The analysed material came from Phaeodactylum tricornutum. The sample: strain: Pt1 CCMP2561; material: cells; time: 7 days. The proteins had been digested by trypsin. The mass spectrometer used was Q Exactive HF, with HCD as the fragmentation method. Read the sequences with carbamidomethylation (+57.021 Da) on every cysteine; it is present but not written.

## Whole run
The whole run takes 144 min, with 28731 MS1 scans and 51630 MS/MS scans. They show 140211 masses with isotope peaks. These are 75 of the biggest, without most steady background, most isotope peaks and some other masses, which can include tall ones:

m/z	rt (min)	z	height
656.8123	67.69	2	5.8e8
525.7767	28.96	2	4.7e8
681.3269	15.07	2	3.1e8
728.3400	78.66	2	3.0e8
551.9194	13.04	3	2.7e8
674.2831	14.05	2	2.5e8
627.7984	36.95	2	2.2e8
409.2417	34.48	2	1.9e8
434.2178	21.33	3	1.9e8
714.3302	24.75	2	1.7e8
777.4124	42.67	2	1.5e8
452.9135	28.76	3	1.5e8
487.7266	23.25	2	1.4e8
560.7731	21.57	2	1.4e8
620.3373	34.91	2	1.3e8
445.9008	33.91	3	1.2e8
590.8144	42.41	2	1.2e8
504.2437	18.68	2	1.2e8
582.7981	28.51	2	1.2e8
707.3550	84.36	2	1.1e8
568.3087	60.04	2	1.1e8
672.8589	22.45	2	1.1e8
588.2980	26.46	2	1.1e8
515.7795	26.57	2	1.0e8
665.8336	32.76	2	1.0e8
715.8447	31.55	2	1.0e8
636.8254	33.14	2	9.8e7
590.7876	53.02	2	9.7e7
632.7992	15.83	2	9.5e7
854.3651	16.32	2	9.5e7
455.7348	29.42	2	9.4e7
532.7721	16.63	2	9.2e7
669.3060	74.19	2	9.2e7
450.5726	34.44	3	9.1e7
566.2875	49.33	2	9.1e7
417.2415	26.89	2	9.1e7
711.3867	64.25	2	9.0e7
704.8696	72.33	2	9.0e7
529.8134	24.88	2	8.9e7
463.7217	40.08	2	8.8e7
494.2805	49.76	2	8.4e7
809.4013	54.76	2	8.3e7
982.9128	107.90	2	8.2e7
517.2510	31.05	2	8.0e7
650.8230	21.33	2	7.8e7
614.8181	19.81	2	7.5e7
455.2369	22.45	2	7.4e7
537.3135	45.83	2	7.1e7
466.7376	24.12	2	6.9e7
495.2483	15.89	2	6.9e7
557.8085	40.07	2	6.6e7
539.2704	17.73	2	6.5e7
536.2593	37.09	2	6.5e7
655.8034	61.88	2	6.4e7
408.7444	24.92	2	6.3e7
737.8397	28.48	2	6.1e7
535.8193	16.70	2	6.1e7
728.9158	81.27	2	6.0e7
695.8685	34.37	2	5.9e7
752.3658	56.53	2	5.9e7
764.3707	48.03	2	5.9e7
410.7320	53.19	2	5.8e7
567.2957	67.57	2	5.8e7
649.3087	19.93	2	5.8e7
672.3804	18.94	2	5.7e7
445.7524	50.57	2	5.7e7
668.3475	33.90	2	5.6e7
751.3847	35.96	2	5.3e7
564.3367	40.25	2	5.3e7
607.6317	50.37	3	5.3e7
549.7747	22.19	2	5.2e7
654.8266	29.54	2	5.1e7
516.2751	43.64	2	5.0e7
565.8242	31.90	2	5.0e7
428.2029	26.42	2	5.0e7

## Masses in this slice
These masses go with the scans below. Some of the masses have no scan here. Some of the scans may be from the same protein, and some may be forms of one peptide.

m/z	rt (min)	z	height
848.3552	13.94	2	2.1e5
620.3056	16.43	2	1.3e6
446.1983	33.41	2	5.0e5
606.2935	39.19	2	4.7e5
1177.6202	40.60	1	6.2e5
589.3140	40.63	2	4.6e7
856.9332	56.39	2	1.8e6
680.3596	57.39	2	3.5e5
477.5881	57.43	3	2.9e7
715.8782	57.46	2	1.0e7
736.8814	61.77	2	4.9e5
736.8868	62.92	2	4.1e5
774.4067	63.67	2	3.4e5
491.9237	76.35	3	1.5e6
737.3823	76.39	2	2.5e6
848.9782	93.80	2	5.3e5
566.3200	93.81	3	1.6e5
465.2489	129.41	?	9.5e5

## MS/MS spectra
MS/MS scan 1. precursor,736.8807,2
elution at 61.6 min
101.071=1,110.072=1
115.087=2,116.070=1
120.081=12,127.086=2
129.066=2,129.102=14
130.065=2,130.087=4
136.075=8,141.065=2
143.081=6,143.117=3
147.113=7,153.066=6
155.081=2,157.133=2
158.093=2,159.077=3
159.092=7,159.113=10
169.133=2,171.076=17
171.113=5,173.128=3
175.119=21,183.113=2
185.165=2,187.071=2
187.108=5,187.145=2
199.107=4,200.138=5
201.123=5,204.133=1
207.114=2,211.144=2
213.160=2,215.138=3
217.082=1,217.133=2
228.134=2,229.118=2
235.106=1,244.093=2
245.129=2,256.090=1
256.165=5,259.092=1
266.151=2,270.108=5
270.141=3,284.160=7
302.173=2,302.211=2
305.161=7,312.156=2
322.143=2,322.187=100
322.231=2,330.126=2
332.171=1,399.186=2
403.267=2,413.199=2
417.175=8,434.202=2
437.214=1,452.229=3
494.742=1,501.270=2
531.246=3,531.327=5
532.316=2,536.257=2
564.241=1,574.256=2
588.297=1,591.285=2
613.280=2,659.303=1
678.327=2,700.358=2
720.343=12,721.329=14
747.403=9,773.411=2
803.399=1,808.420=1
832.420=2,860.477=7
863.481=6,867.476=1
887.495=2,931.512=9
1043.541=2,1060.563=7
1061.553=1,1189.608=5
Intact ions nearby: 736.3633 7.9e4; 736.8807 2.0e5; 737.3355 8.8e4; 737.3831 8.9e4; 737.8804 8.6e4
Fragment matches:
y1	175.119
b2	171.076
y6	747.403
y8	931.512
y9	1060.563
y7	860.477
b3	284.160
b2-H2O	153.066
a2	143.081
y10	1189.608
y4	531.327
a3	256.165
y9-NH3	1043.541
y1-NH3	158.093
b6	613.280
b3-H2O	266.151
b4	413.199
Best match: [Acetyl]-AGIEEAITDLKDR
Conf.: leaning, 80%

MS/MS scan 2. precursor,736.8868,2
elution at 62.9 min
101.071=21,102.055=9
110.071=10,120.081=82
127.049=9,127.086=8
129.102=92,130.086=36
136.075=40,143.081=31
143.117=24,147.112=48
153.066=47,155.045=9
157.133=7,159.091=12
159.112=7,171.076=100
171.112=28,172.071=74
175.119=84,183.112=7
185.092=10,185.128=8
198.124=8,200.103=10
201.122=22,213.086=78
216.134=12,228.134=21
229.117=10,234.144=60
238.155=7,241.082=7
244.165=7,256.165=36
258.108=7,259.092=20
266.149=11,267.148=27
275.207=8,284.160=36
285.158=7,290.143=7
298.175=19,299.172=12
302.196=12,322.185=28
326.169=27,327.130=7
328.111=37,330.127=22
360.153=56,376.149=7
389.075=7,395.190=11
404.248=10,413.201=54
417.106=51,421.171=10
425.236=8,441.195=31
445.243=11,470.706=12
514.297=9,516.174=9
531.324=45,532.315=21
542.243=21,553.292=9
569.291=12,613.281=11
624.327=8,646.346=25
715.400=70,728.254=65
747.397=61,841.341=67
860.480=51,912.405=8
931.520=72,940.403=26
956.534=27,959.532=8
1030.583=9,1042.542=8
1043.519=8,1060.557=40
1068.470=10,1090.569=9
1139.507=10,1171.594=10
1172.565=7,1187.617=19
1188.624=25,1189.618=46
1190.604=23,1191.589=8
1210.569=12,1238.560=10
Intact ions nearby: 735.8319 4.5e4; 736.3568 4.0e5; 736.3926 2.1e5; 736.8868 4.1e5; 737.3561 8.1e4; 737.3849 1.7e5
Fragment matches:
b2	171.076
y1	175.119
y8	931.520
y6	747.397
b4	413.201
y7	860.480
b2-H2O	153.066
y4	531.324
y9	1060.557
a3	256.165
b3	284.160
a2	143.081
y5	646.346
int. EEA	330.127
b5	542.243
b3-H2O	266.149
b6	613.281
b4-H2O	395.190
y10-H2O	1171.594
y4-NH3	514.297
imm E	102.055
y9-H2O	1042.542
y2	290.143
y10-NH3	1172.565
Best match: [Acetyl]-AGIEEAITDLKDR
Conf.: fairly confident, 85%

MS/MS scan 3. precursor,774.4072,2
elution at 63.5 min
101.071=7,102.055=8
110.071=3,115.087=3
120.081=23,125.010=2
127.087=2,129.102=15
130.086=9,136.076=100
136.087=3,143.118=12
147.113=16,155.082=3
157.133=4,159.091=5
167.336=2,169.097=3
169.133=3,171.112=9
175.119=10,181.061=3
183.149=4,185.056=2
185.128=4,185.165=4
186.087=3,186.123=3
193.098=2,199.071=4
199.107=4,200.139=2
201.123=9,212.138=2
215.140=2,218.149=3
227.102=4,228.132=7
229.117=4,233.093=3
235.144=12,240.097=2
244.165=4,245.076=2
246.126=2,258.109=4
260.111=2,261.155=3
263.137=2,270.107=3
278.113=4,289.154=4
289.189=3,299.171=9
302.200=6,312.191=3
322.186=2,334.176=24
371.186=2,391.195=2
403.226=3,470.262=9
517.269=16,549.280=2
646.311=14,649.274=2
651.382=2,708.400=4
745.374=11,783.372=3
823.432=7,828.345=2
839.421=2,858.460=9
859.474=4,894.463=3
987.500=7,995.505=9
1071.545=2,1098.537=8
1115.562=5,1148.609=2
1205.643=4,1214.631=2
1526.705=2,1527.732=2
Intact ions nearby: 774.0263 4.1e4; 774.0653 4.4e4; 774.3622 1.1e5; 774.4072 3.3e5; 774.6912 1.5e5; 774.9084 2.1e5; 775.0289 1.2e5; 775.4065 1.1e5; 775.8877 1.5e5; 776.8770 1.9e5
Fragment matches:
imm Y	136.076
b3	334.176
y6	517.269
y1	147.113
y1-H2O	129.102
y7	646.311
int. YV-CO	235.144
a2	143.118
y8	745.374
b2	171.112
int. VQEL	470.262
y1-NH3	130.086
y2-NH3	201.123
y9	858.460
imm E	102.055
y11-NH3	1098.537
y10	987.500
imm Q	101.071
int. VQ	228.132
y11	1115.562
int. QE	258.109
int. VE	229.117
y4	403.226
y3	289.189
int. NA	186.087
y2	218.149
int. QE-H2O	240.097
y2-H2O	200.139
int. YVQ	391.195
y11-H2O++	549.280
y12	1214.631
b10-NH3	1071.545
int. YV	263.137
Best match: GIYVQELVEGGNAAK
Conf.: confident, 99%

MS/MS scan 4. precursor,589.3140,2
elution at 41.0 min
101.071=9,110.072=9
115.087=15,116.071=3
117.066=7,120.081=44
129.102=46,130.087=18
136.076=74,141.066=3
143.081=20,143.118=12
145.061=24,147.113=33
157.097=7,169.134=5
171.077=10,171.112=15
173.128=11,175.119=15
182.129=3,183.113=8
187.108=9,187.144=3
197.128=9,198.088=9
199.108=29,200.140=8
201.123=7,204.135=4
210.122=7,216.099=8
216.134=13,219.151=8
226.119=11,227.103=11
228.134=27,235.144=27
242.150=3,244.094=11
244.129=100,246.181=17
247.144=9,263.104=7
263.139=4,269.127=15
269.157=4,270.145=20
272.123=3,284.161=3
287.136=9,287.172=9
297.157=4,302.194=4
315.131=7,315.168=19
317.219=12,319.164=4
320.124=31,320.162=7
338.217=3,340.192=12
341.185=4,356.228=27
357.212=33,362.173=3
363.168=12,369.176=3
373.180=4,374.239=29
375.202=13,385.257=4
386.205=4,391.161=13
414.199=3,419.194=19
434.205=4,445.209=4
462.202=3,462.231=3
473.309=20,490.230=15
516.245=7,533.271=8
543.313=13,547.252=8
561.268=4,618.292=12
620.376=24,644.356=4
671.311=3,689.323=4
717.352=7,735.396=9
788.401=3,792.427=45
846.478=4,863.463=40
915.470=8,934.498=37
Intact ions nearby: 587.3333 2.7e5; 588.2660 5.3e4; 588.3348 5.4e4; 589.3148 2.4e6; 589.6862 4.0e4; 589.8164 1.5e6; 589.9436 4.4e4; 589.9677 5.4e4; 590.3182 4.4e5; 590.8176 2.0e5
Fragment matches:
b3	244.129
y1-H2O	129.102
y7	792.427
imm F	120.081
y8	863.463
y9	934.498
y1	147.113
y3-NH3	357.212
int. GDF	320.124
y3	374.239
y3-H2O	356.228
int. GVA	228.134
y5	620.376
b2	145.061
y4	473.309
b4	315.168
int. GDFV	419.194
y1-NH3	130.087
y2	246.181
int. DFVQ	490.230
int. FVQ	375.202
int. AGDF	391.161
a3	216.134
int. AGD	244.094
b3-H2O	226.119
imm Q	101.071
a4	287.172
a2	117.066
int. AAGD	315.131
b4-H2O	297.157
b5	386.205
int. DFV	362.173
int. VAA	242.150
Best match: SGVAAGDFVQVK
Conf.: confident, 99%

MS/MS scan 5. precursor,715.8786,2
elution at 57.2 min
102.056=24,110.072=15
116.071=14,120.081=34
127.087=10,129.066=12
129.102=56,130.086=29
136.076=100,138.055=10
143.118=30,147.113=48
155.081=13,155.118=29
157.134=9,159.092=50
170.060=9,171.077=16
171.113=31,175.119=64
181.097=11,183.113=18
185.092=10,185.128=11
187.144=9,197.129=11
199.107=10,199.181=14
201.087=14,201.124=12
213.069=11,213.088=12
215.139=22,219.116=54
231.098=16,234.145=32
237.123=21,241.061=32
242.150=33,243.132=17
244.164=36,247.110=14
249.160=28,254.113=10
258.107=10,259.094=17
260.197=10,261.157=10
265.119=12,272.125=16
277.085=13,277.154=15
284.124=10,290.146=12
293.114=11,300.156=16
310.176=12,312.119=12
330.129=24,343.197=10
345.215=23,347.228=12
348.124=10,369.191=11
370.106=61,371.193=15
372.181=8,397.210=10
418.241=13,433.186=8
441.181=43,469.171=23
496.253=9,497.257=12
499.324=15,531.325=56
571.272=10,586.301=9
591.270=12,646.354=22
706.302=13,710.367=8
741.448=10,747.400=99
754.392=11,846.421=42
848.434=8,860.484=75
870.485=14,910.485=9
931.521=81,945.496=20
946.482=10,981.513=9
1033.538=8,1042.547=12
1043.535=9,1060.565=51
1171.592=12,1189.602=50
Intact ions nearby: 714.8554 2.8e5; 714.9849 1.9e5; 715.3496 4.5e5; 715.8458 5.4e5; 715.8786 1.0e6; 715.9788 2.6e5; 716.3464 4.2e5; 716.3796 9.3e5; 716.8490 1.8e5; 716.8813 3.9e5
Compared with scan 2, the neutral mass is about 42.02 Da lighter. Recurring here: scan 2's y1, y2, y4, y5, y6, y7, y8 and y9. Moved by the same mass: scan 2's b3 to 242.150, b4 to 371.193, b6 to 571.272.
Fragment matches:
y6	747.400
y8	931.521
y7	860.484
y1	175.119
y4	531.325
y9	1060.565
y10	1189.602
b3	242.150
int. EEA	330.129
imm E	102.056
y5	646.354
int. GIE	300.156
b4	371.193
y3	418.241
y10-H2O	1171.592
b2	129.066
int. EEA-H2O	312.119
y2	290.146
y9-H2O	1042.547
b6	571.272
a4	343.197
y9-NH3	1043.535
y10-H2O++	586.301
Best match: AGIEEAITDLKDR
Conf.: confident, 99%

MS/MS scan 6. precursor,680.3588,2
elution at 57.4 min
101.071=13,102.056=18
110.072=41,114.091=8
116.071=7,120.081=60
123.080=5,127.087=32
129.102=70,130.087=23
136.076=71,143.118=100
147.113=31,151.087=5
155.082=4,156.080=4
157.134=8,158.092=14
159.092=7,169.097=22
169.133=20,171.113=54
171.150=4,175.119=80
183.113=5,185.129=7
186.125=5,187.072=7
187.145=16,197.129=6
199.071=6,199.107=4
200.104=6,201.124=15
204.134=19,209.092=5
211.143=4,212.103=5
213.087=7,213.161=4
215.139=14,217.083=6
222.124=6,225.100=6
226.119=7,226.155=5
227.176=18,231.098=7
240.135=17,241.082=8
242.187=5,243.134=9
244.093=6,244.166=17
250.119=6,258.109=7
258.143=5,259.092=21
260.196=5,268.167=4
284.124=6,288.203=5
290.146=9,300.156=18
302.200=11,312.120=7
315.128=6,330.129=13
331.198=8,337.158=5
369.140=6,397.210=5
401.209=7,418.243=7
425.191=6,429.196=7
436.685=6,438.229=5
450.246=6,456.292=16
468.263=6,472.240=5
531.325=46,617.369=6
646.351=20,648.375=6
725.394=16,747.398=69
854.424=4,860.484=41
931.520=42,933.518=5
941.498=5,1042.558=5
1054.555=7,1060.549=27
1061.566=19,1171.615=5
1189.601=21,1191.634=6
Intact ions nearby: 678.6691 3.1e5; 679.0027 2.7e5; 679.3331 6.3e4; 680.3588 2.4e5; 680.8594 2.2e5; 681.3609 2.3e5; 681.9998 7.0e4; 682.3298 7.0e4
Against scan 5, this peptide measures about 71.04 Da lighter. The peaks in common include that scan's y2, y3, y4, y5, y6, y7, y8 and y10. Shifted by that mass: scan 5's b3 to 171.113 (b2 here), b4 to 300.156 (b3 here).
Fragment matches:
a2	143.118
y1	175.119
y6	747.398
b2	171.113
y4	531.325
y8	931.520
y7	860.484
y10	1189.601
y5	646.351
b3	300.156
imm E	102.056
y1-NH3	158.092
int. EEA	330.129
y2	290.146
y3	418.243
int. EEA-H2O	312.120
b4	429.196
int. DLKD	472.240
y9-H2O	1042.558
Best match: GIEEAITDLKDR
Conf.: confident, 99%

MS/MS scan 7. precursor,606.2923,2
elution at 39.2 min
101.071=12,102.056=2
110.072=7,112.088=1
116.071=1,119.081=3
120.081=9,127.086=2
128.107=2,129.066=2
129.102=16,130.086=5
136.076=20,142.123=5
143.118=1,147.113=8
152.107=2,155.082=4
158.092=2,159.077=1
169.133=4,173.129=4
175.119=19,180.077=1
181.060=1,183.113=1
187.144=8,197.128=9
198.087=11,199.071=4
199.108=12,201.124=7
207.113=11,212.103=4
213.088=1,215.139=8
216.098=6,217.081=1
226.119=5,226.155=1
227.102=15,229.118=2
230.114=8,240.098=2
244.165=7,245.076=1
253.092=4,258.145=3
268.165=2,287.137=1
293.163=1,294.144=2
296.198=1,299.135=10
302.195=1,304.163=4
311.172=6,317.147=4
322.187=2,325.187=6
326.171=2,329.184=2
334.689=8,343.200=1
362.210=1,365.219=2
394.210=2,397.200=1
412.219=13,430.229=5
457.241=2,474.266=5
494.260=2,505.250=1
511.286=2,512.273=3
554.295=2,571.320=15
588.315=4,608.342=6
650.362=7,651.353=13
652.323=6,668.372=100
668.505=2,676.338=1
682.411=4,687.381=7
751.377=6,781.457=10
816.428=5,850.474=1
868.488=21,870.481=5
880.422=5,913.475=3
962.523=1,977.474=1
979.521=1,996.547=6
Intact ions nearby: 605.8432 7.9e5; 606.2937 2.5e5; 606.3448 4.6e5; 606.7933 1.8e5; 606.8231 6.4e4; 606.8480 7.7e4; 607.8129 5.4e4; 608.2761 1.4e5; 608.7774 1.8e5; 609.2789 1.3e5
Fragment matches:
imm Y	136.076
y1-H2O	129.102
a2	207.113
imm F	120.081
y1	147.113
y6-CH4SO	687.381
y2	244.165
y6	751.377
y7	880.422
y1-NH3	130.086
y7-CH4SO	816.428
y5-CH4SO	588.315
a3	304.163
y8-CH4SO	913.475
imm E	102.056
y8	977.474
y2-H2O	226.155
Best match: AYPEVFNM[Oxidation]PK
Conf.: fairly confident, 90%
Probable second peptide in the scan: LTQSLPPGLER (2+), giving y1 175.119, b2 215.139, b3 343.200, b4 430.229, y4 474.266, y5 571.320, y6 668.372, y7 781.457, y8 868.488, y9 996.547

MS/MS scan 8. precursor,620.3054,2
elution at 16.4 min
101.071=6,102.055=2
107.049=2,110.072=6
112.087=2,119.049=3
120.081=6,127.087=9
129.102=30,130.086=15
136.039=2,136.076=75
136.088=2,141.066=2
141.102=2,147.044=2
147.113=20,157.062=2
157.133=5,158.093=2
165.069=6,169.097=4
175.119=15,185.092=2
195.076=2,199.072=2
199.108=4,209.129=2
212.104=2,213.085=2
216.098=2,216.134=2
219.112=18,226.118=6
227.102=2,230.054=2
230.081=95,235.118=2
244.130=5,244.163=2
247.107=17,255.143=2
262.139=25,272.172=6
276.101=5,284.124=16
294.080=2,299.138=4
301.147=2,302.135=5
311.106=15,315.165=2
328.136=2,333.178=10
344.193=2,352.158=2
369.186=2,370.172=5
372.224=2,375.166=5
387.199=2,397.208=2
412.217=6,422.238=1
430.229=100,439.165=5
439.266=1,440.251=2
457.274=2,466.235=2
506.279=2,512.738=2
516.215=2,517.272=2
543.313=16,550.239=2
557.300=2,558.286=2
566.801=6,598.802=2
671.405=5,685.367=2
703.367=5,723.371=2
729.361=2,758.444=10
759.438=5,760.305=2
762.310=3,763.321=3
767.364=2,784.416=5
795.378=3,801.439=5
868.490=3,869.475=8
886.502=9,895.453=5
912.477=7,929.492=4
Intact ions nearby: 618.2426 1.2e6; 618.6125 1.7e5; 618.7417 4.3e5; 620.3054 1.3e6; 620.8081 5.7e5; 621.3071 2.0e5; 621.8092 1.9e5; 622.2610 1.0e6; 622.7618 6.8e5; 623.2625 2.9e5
Fragment matches:
y4	430.229
imm Y	136.076
y1-H2O	129.102
y2	262.139
y1	147.113
b2-CH4SO	247.107
y5	543.313
int. PAD	284.124
y1-NH3	130.086
b2	311.106
y3	333.178
y8-NH3	912.477
imm Q	101.071
y4-H2O	412.217
b3	439.165
b3-CH4SO	375.166
int. M[Oxidation]Q	276.101
y2-H2O	244.130
y7-NH3	784.416
y7	801.439
int. PA	169.097
y8	929.492
int. QSK[Carbamyl]	387.199
int. QS	216.098
int. QSK[Carbamyl]-H2O	369.186
int. PA-CO	141.102
int. SK[Carbamyl]L	372.224
y3-H2O	315.165
int. LPAD	397.208
Best match: YM[Oxidation]QSK[Carbamyl]LPADK
Conf.: leaning, 80%
Lower-ranked matches: [Carbamyl]-YM[Oxidation]QSKLPADK [doubtful, 5%]
Too few site-determining ions to place the modification firmly.

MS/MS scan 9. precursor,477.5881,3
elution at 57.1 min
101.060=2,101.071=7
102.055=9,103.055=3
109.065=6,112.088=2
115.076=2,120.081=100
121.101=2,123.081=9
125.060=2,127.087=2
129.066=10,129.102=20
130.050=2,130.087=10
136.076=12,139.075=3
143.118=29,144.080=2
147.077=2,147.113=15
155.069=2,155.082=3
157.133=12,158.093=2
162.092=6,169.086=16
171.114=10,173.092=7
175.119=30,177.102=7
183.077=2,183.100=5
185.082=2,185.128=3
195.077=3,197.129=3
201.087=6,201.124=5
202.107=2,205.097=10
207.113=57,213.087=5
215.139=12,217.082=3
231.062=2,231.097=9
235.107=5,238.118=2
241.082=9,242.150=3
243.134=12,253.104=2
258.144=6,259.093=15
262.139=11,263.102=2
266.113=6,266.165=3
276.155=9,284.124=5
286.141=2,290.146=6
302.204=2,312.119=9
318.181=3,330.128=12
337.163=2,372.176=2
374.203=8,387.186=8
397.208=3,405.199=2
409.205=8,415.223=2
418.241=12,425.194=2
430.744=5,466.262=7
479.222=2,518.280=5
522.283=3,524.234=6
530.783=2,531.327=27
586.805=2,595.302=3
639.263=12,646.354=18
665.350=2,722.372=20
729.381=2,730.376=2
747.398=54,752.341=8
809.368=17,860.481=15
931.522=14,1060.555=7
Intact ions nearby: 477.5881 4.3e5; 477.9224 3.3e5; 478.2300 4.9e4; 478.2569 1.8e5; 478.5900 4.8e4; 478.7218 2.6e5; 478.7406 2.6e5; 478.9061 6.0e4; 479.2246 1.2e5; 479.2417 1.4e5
Same neutral mass as scan 5, at another charge and at about the same time. Recurring here: that scan's y2, y3, y4, y5, y6, y7, y8 and y9.
Fragment matches:
y6	747.398
y1	175.119
y4	531.327
y5	646.354
y7	860.481
y8	931.522
int. EEA	330.128
y3	418.241
b2	129.066
int. EEA-H2O	312.119
imm E	102.055
y6++	374.203
y8++	466.262
y9	1060.555
a2	101.071
y2	290.146
y7++	430.744
y10++	595.302
b3	242.150
y10+++	397.208
y4++	266.165
y9++	530.783
y6-NH3	730.376
imm R-NH3	112.088
y1-NH3	158.093
y6-H2O	729.381
int. IEE	372.176
Best match: AGIEEAITDLKDR
Conf.: confident, 99%

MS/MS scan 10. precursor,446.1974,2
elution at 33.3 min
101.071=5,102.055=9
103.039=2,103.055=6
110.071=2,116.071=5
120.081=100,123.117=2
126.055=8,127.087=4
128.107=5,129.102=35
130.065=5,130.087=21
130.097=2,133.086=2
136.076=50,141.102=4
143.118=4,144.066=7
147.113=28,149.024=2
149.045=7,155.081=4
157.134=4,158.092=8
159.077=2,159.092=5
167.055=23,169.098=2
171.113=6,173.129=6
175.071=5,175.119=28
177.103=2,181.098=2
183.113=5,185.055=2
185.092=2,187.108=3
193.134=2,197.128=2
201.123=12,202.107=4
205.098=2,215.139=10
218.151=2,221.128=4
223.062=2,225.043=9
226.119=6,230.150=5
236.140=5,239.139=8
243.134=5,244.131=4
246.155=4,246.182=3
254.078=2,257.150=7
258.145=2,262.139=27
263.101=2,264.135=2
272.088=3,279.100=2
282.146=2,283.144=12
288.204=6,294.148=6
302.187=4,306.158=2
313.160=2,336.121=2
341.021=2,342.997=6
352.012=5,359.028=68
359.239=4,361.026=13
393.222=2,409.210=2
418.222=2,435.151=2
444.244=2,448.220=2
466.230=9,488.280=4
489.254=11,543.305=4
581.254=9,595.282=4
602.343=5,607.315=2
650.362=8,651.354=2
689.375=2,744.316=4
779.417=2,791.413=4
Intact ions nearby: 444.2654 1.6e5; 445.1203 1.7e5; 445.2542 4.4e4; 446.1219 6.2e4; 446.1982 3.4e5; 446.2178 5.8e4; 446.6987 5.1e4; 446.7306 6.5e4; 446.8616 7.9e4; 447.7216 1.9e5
Fragment matches:
imm F	120.081
imm Y	136.076
y1-H2O	129.102
y1	147.113
y2	262.139
y1-NH3	130.087
a2	283.144
y4	466.230
y5	581.254
y6	744.316
y2-H2O	244.131
int. YDG	336.121
y3	409.210
y4-H2O	448.220
int. DGFD	435.151
Best match: FYDGFDK
Conf.: confident, 99%

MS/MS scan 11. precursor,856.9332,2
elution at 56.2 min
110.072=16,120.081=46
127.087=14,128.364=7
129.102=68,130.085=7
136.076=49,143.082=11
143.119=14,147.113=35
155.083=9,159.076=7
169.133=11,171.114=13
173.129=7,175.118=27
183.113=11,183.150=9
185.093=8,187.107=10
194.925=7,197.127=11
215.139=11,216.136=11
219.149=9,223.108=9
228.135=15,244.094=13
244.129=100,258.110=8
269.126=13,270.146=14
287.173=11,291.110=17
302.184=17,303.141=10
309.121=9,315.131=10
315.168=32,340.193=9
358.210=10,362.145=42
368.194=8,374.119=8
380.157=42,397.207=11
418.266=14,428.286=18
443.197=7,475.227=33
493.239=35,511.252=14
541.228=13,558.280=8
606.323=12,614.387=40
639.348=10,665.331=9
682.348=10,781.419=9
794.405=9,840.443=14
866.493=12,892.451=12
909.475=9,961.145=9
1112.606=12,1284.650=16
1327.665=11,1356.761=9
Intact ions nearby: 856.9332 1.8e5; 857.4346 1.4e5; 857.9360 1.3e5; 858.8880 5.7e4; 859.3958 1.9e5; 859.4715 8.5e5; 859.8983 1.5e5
Relative to scan 4, the neutral mass is about 535.24 Da heavier. Shared peaks include that scan's b3, b4 and y1. Moved by the same mass: that scan's y2 to 781.419 (y6 here), y3 to 909.475 (y7 here), y7 to 1327.665 (y11 here).
Fragment matches:
b3	244.129
y1-H2O	129.102
imm Y	136.076
imm F	120.081
y4-H2O	493.239
y1	147.113
b4	315.168
int. GVA	228.135
y4	511.252
int. AGD	244.094
y7-NH3	892.451
y3	397.207
y11	1327.665
a4	287.173
a3	216.136
y5	682.348
int. AAGD	315.131
y7	909.475
y5-NH3	665.331
y6	781.419
b5-H2O	368.194
y1-NH3	130.085
Best match: SGVAAGDFVQVK[Carbamyl]NSYK
Conf.: fairly confident, 90%

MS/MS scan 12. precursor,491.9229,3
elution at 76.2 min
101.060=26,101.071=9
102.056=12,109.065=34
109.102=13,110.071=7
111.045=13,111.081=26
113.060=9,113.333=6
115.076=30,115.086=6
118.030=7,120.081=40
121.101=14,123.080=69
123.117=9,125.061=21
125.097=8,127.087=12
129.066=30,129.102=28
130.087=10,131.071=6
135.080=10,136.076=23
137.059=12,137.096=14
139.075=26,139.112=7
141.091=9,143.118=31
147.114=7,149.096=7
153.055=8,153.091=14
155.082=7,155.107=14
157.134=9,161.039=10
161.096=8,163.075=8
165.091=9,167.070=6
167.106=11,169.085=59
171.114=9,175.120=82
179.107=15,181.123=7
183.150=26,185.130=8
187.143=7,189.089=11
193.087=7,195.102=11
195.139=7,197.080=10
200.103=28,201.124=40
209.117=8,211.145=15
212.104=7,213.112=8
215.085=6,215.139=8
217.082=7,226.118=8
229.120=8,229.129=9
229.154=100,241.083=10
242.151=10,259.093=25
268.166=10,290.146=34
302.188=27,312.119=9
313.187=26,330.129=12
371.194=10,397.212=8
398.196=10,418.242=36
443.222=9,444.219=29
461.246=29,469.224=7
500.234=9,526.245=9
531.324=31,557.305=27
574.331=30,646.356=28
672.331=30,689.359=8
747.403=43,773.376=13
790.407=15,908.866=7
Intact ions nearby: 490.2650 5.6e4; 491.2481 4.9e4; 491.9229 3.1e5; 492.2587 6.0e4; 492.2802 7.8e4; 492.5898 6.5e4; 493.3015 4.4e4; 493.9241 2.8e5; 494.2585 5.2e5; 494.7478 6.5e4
Compared with scan 5, the neutral mass is about 43.00 Da heavier. Recurring here: scan 5's b2, b3, b4, y1 and y2. Moved by the same mass: scan 5's y3 to 461.246, y4 to 574.331, y5 to 689.359, y6 to 790.407.
Fragment matches:
y1	175.120
y2	290.146
y4	574.331
b2	129.066
y5-NH3	672.331
y3-NH3	444.219
y3	461.246
y4-NH3	557.305
y6	790.407
y6-NH3	773.376
int. EEA	330.129
imm E	102.056
b4	371.194
b3	242.151
int. EEA-H2O	312.119
a2	101.071
b5	500.234
y5	689.359
Best match: AGIEEAITDLK[Carbamyl]DR
Conf.: fairly confident, 90%

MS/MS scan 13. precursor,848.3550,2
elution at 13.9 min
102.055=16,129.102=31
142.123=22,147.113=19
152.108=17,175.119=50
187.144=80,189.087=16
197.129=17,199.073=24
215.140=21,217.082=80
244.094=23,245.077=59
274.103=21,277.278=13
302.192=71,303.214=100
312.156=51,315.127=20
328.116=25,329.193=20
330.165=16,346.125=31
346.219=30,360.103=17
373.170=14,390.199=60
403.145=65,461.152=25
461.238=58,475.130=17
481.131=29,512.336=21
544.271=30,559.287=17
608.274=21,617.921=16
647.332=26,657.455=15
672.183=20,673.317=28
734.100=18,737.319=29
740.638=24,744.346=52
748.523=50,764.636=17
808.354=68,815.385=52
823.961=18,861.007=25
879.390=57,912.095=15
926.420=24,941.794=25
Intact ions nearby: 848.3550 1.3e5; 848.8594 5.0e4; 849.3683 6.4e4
Fragment matches:
a2	187.144
y7	808.354
y3	390.199
y4	461.238
y8	879.390
b3-H2O	312.156
y1-H2O	129.102
int. TDE	346.125
y5-CH4SO	544.271
y6	737.319
y6-CH4SO	673.317
int. TDE-H2O	328.116
int. TDED	461.152
b2	215.140
y5	608.274
y1	147.113
b2-H2O	197.129
int. DEDD	475.130
int. DED	360.103
b3	330.165
imm E	102.055
y3-NH3	373.170
Best match: LTDEDDQAAEM[Oxidation]ANEK
Conf.: confident, 99%

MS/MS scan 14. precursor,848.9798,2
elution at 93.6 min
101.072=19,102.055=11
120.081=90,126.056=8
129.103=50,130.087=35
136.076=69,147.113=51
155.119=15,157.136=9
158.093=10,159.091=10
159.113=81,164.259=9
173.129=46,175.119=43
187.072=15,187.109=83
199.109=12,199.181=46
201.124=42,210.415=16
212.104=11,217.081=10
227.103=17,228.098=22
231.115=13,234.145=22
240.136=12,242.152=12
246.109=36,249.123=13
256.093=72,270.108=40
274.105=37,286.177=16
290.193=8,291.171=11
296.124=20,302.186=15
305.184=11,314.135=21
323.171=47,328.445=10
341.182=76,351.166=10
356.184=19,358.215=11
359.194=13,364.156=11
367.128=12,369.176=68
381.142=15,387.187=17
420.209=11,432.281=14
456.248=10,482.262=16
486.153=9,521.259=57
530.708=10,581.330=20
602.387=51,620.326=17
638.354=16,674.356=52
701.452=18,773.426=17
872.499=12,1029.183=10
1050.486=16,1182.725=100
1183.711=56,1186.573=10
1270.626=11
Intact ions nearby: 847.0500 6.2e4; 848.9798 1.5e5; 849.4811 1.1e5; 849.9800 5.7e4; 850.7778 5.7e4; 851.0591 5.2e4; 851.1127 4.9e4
Fragment matches:
y12	1182.725
b3-H2O	256.093
b4-H2O	369.176
y6	602.387
y1	147.113
y1-H2O	129.103
int. PGD	270.108
b3	274.105
a3	246.109
y1-NH3	130.087
int. PGDVLV	581.330
imm Q	101.072
y7	701.452
b4	387.187
int. ITA	286.177
int. PGDVL	482.262
b2	187.072
y4	432.281
a4	359.194
a1	102.055
Best match: EGSIQPGDVLVGITAIK
Conf.: confident, 98%

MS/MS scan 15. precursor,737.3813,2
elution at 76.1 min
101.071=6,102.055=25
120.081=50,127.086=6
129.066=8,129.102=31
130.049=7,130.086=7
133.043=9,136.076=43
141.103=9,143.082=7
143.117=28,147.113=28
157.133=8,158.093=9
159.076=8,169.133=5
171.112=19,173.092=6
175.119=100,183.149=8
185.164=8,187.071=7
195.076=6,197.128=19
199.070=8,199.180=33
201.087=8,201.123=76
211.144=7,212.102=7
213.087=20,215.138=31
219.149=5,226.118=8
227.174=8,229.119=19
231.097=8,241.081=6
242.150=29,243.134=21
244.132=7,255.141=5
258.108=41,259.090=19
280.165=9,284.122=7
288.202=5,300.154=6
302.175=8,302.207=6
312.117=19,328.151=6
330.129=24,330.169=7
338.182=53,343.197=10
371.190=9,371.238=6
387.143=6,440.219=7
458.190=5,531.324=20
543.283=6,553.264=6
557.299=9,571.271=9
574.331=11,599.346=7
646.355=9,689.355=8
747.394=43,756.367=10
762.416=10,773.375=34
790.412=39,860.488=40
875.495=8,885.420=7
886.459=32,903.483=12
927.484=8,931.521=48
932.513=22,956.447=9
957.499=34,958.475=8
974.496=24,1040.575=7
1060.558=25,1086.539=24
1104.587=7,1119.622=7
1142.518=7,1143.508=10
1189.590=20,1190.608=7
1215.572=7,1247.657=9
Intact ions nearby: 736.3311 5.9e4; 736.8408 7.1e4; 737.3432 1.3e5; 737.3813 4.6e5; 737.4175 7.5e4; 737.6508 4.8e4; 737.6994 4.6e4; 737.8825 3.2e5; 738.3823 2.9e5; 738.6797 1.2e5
Same neutral mass as scan 12, in a different charge state and at about the same time. The peaks in common include scan 12's b2, b3, b4, y1, y4, y5 and y6.
Fragment matches:
y1	175.119
y6	790.412
y6-NH3	773.375
y8-NH3	957.499
y7-NH3	886.459
b3	242.150
imm E	102.055
y9-NH3	1086.539
int. EEA	330.129
int. EEA-H2O	312.117
y7	903.483
y4	574.331
a4	343.197
b4	371.190
y1-NH3	158.093
y4-NH3	557.299
b6	571.271
b2	129.066
y5	689.355
y10-NH3	1215.572
b6-H2O	553.264
y9-H2O++	543.283
int. GIE	300.154
a2	101.071
Best match: AGIEEAITDLK[Carbamyl]DR
Conf.: leaning, 80%

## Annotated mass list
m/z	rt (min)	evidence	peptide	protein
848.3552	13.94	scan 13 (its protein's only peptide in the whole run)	LTDEDDQAAEM[Oxidation]ANEK	TOG domain-containing protein (B7FW69) (rests on one peptide)
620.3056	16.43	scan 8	YM[Oxidation]QSK[Carbamyl]LPADK (site uncertain)	Histone linker H1 (B7FX66)
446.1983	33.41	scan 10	FYDGFDK	PDZ domain-containing protein (B7G6R9)
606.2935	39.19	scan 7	AYPEVFNM[Oxidation]PK	PDZ domain-containing protein (B7G6R9)
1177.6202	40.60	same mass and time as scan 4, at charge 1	SGVAAGDFVQVK	Histone linker H1 (B7FX66)
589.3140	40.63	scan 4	SGVAAGDFVQVK	Histone linker H1 (B7FX66)
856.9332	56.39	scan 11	SGVAAGDFVQVK[Carbamyl]NSYK	Histone linker H1 (B7FX66)
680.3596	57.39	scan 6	GIEEAITDLKDR	Histone linker H1 (B7FX66)
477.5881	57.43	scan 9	AGIEEAITDLKDR	Histone linker H1 (B7FX66)
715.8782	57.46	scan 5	AGIEEAITDLKDR	Histone linker H1 (B7FX66)
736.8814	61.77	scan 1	[Acetyl]-AGIEEAITDLKDR (uncertain)	Histone linker H1 (B7FX66), if the peptide is right
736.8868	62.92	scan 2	[Acetyl]-AGIEEAITDLKDR	Histone linker H1 (B7FX66)
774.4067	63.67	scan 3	GIYVQELVEGGNAAK	PDZ domain-containing protein (B7G6R9)
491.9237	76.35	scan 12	AGIEEAITDLK[Carbamyl]DR	Histone linker H1 (B7FX66)
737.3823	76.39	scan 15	AGIEEAITDLK[Carbamyl]DR (uncertain)	Histone linker H1 (B7FX66), if the peptide is right
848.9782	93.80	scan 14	EGSIQPGDVLVGITAIK	PDZ domain-containing protein (B7G6R9)
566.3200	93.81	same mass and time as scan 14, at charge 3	EGSIQPGDVLVGITAIK	PDZ domain-containing protein (B7G6R9)
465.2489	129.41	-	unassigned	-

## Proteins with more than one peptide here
- Scans 2, 4, 5, 6, 8, 9, 11 and 12: 5 peptides of Histone linker H1 (H1, B7FX66). These scans cover residues 54-66, 77-86 and 99-114 of its 229 residues. Scans 1 and 15 may belong here too.
- Scans 3, 7, 10 and 14: 4 peptides of PDZ domain-containing protein (PHATRDRAFT_48329, B7G6R9). These scans cover residues 62-68, 80-89 and 112-143 of its 215 residues.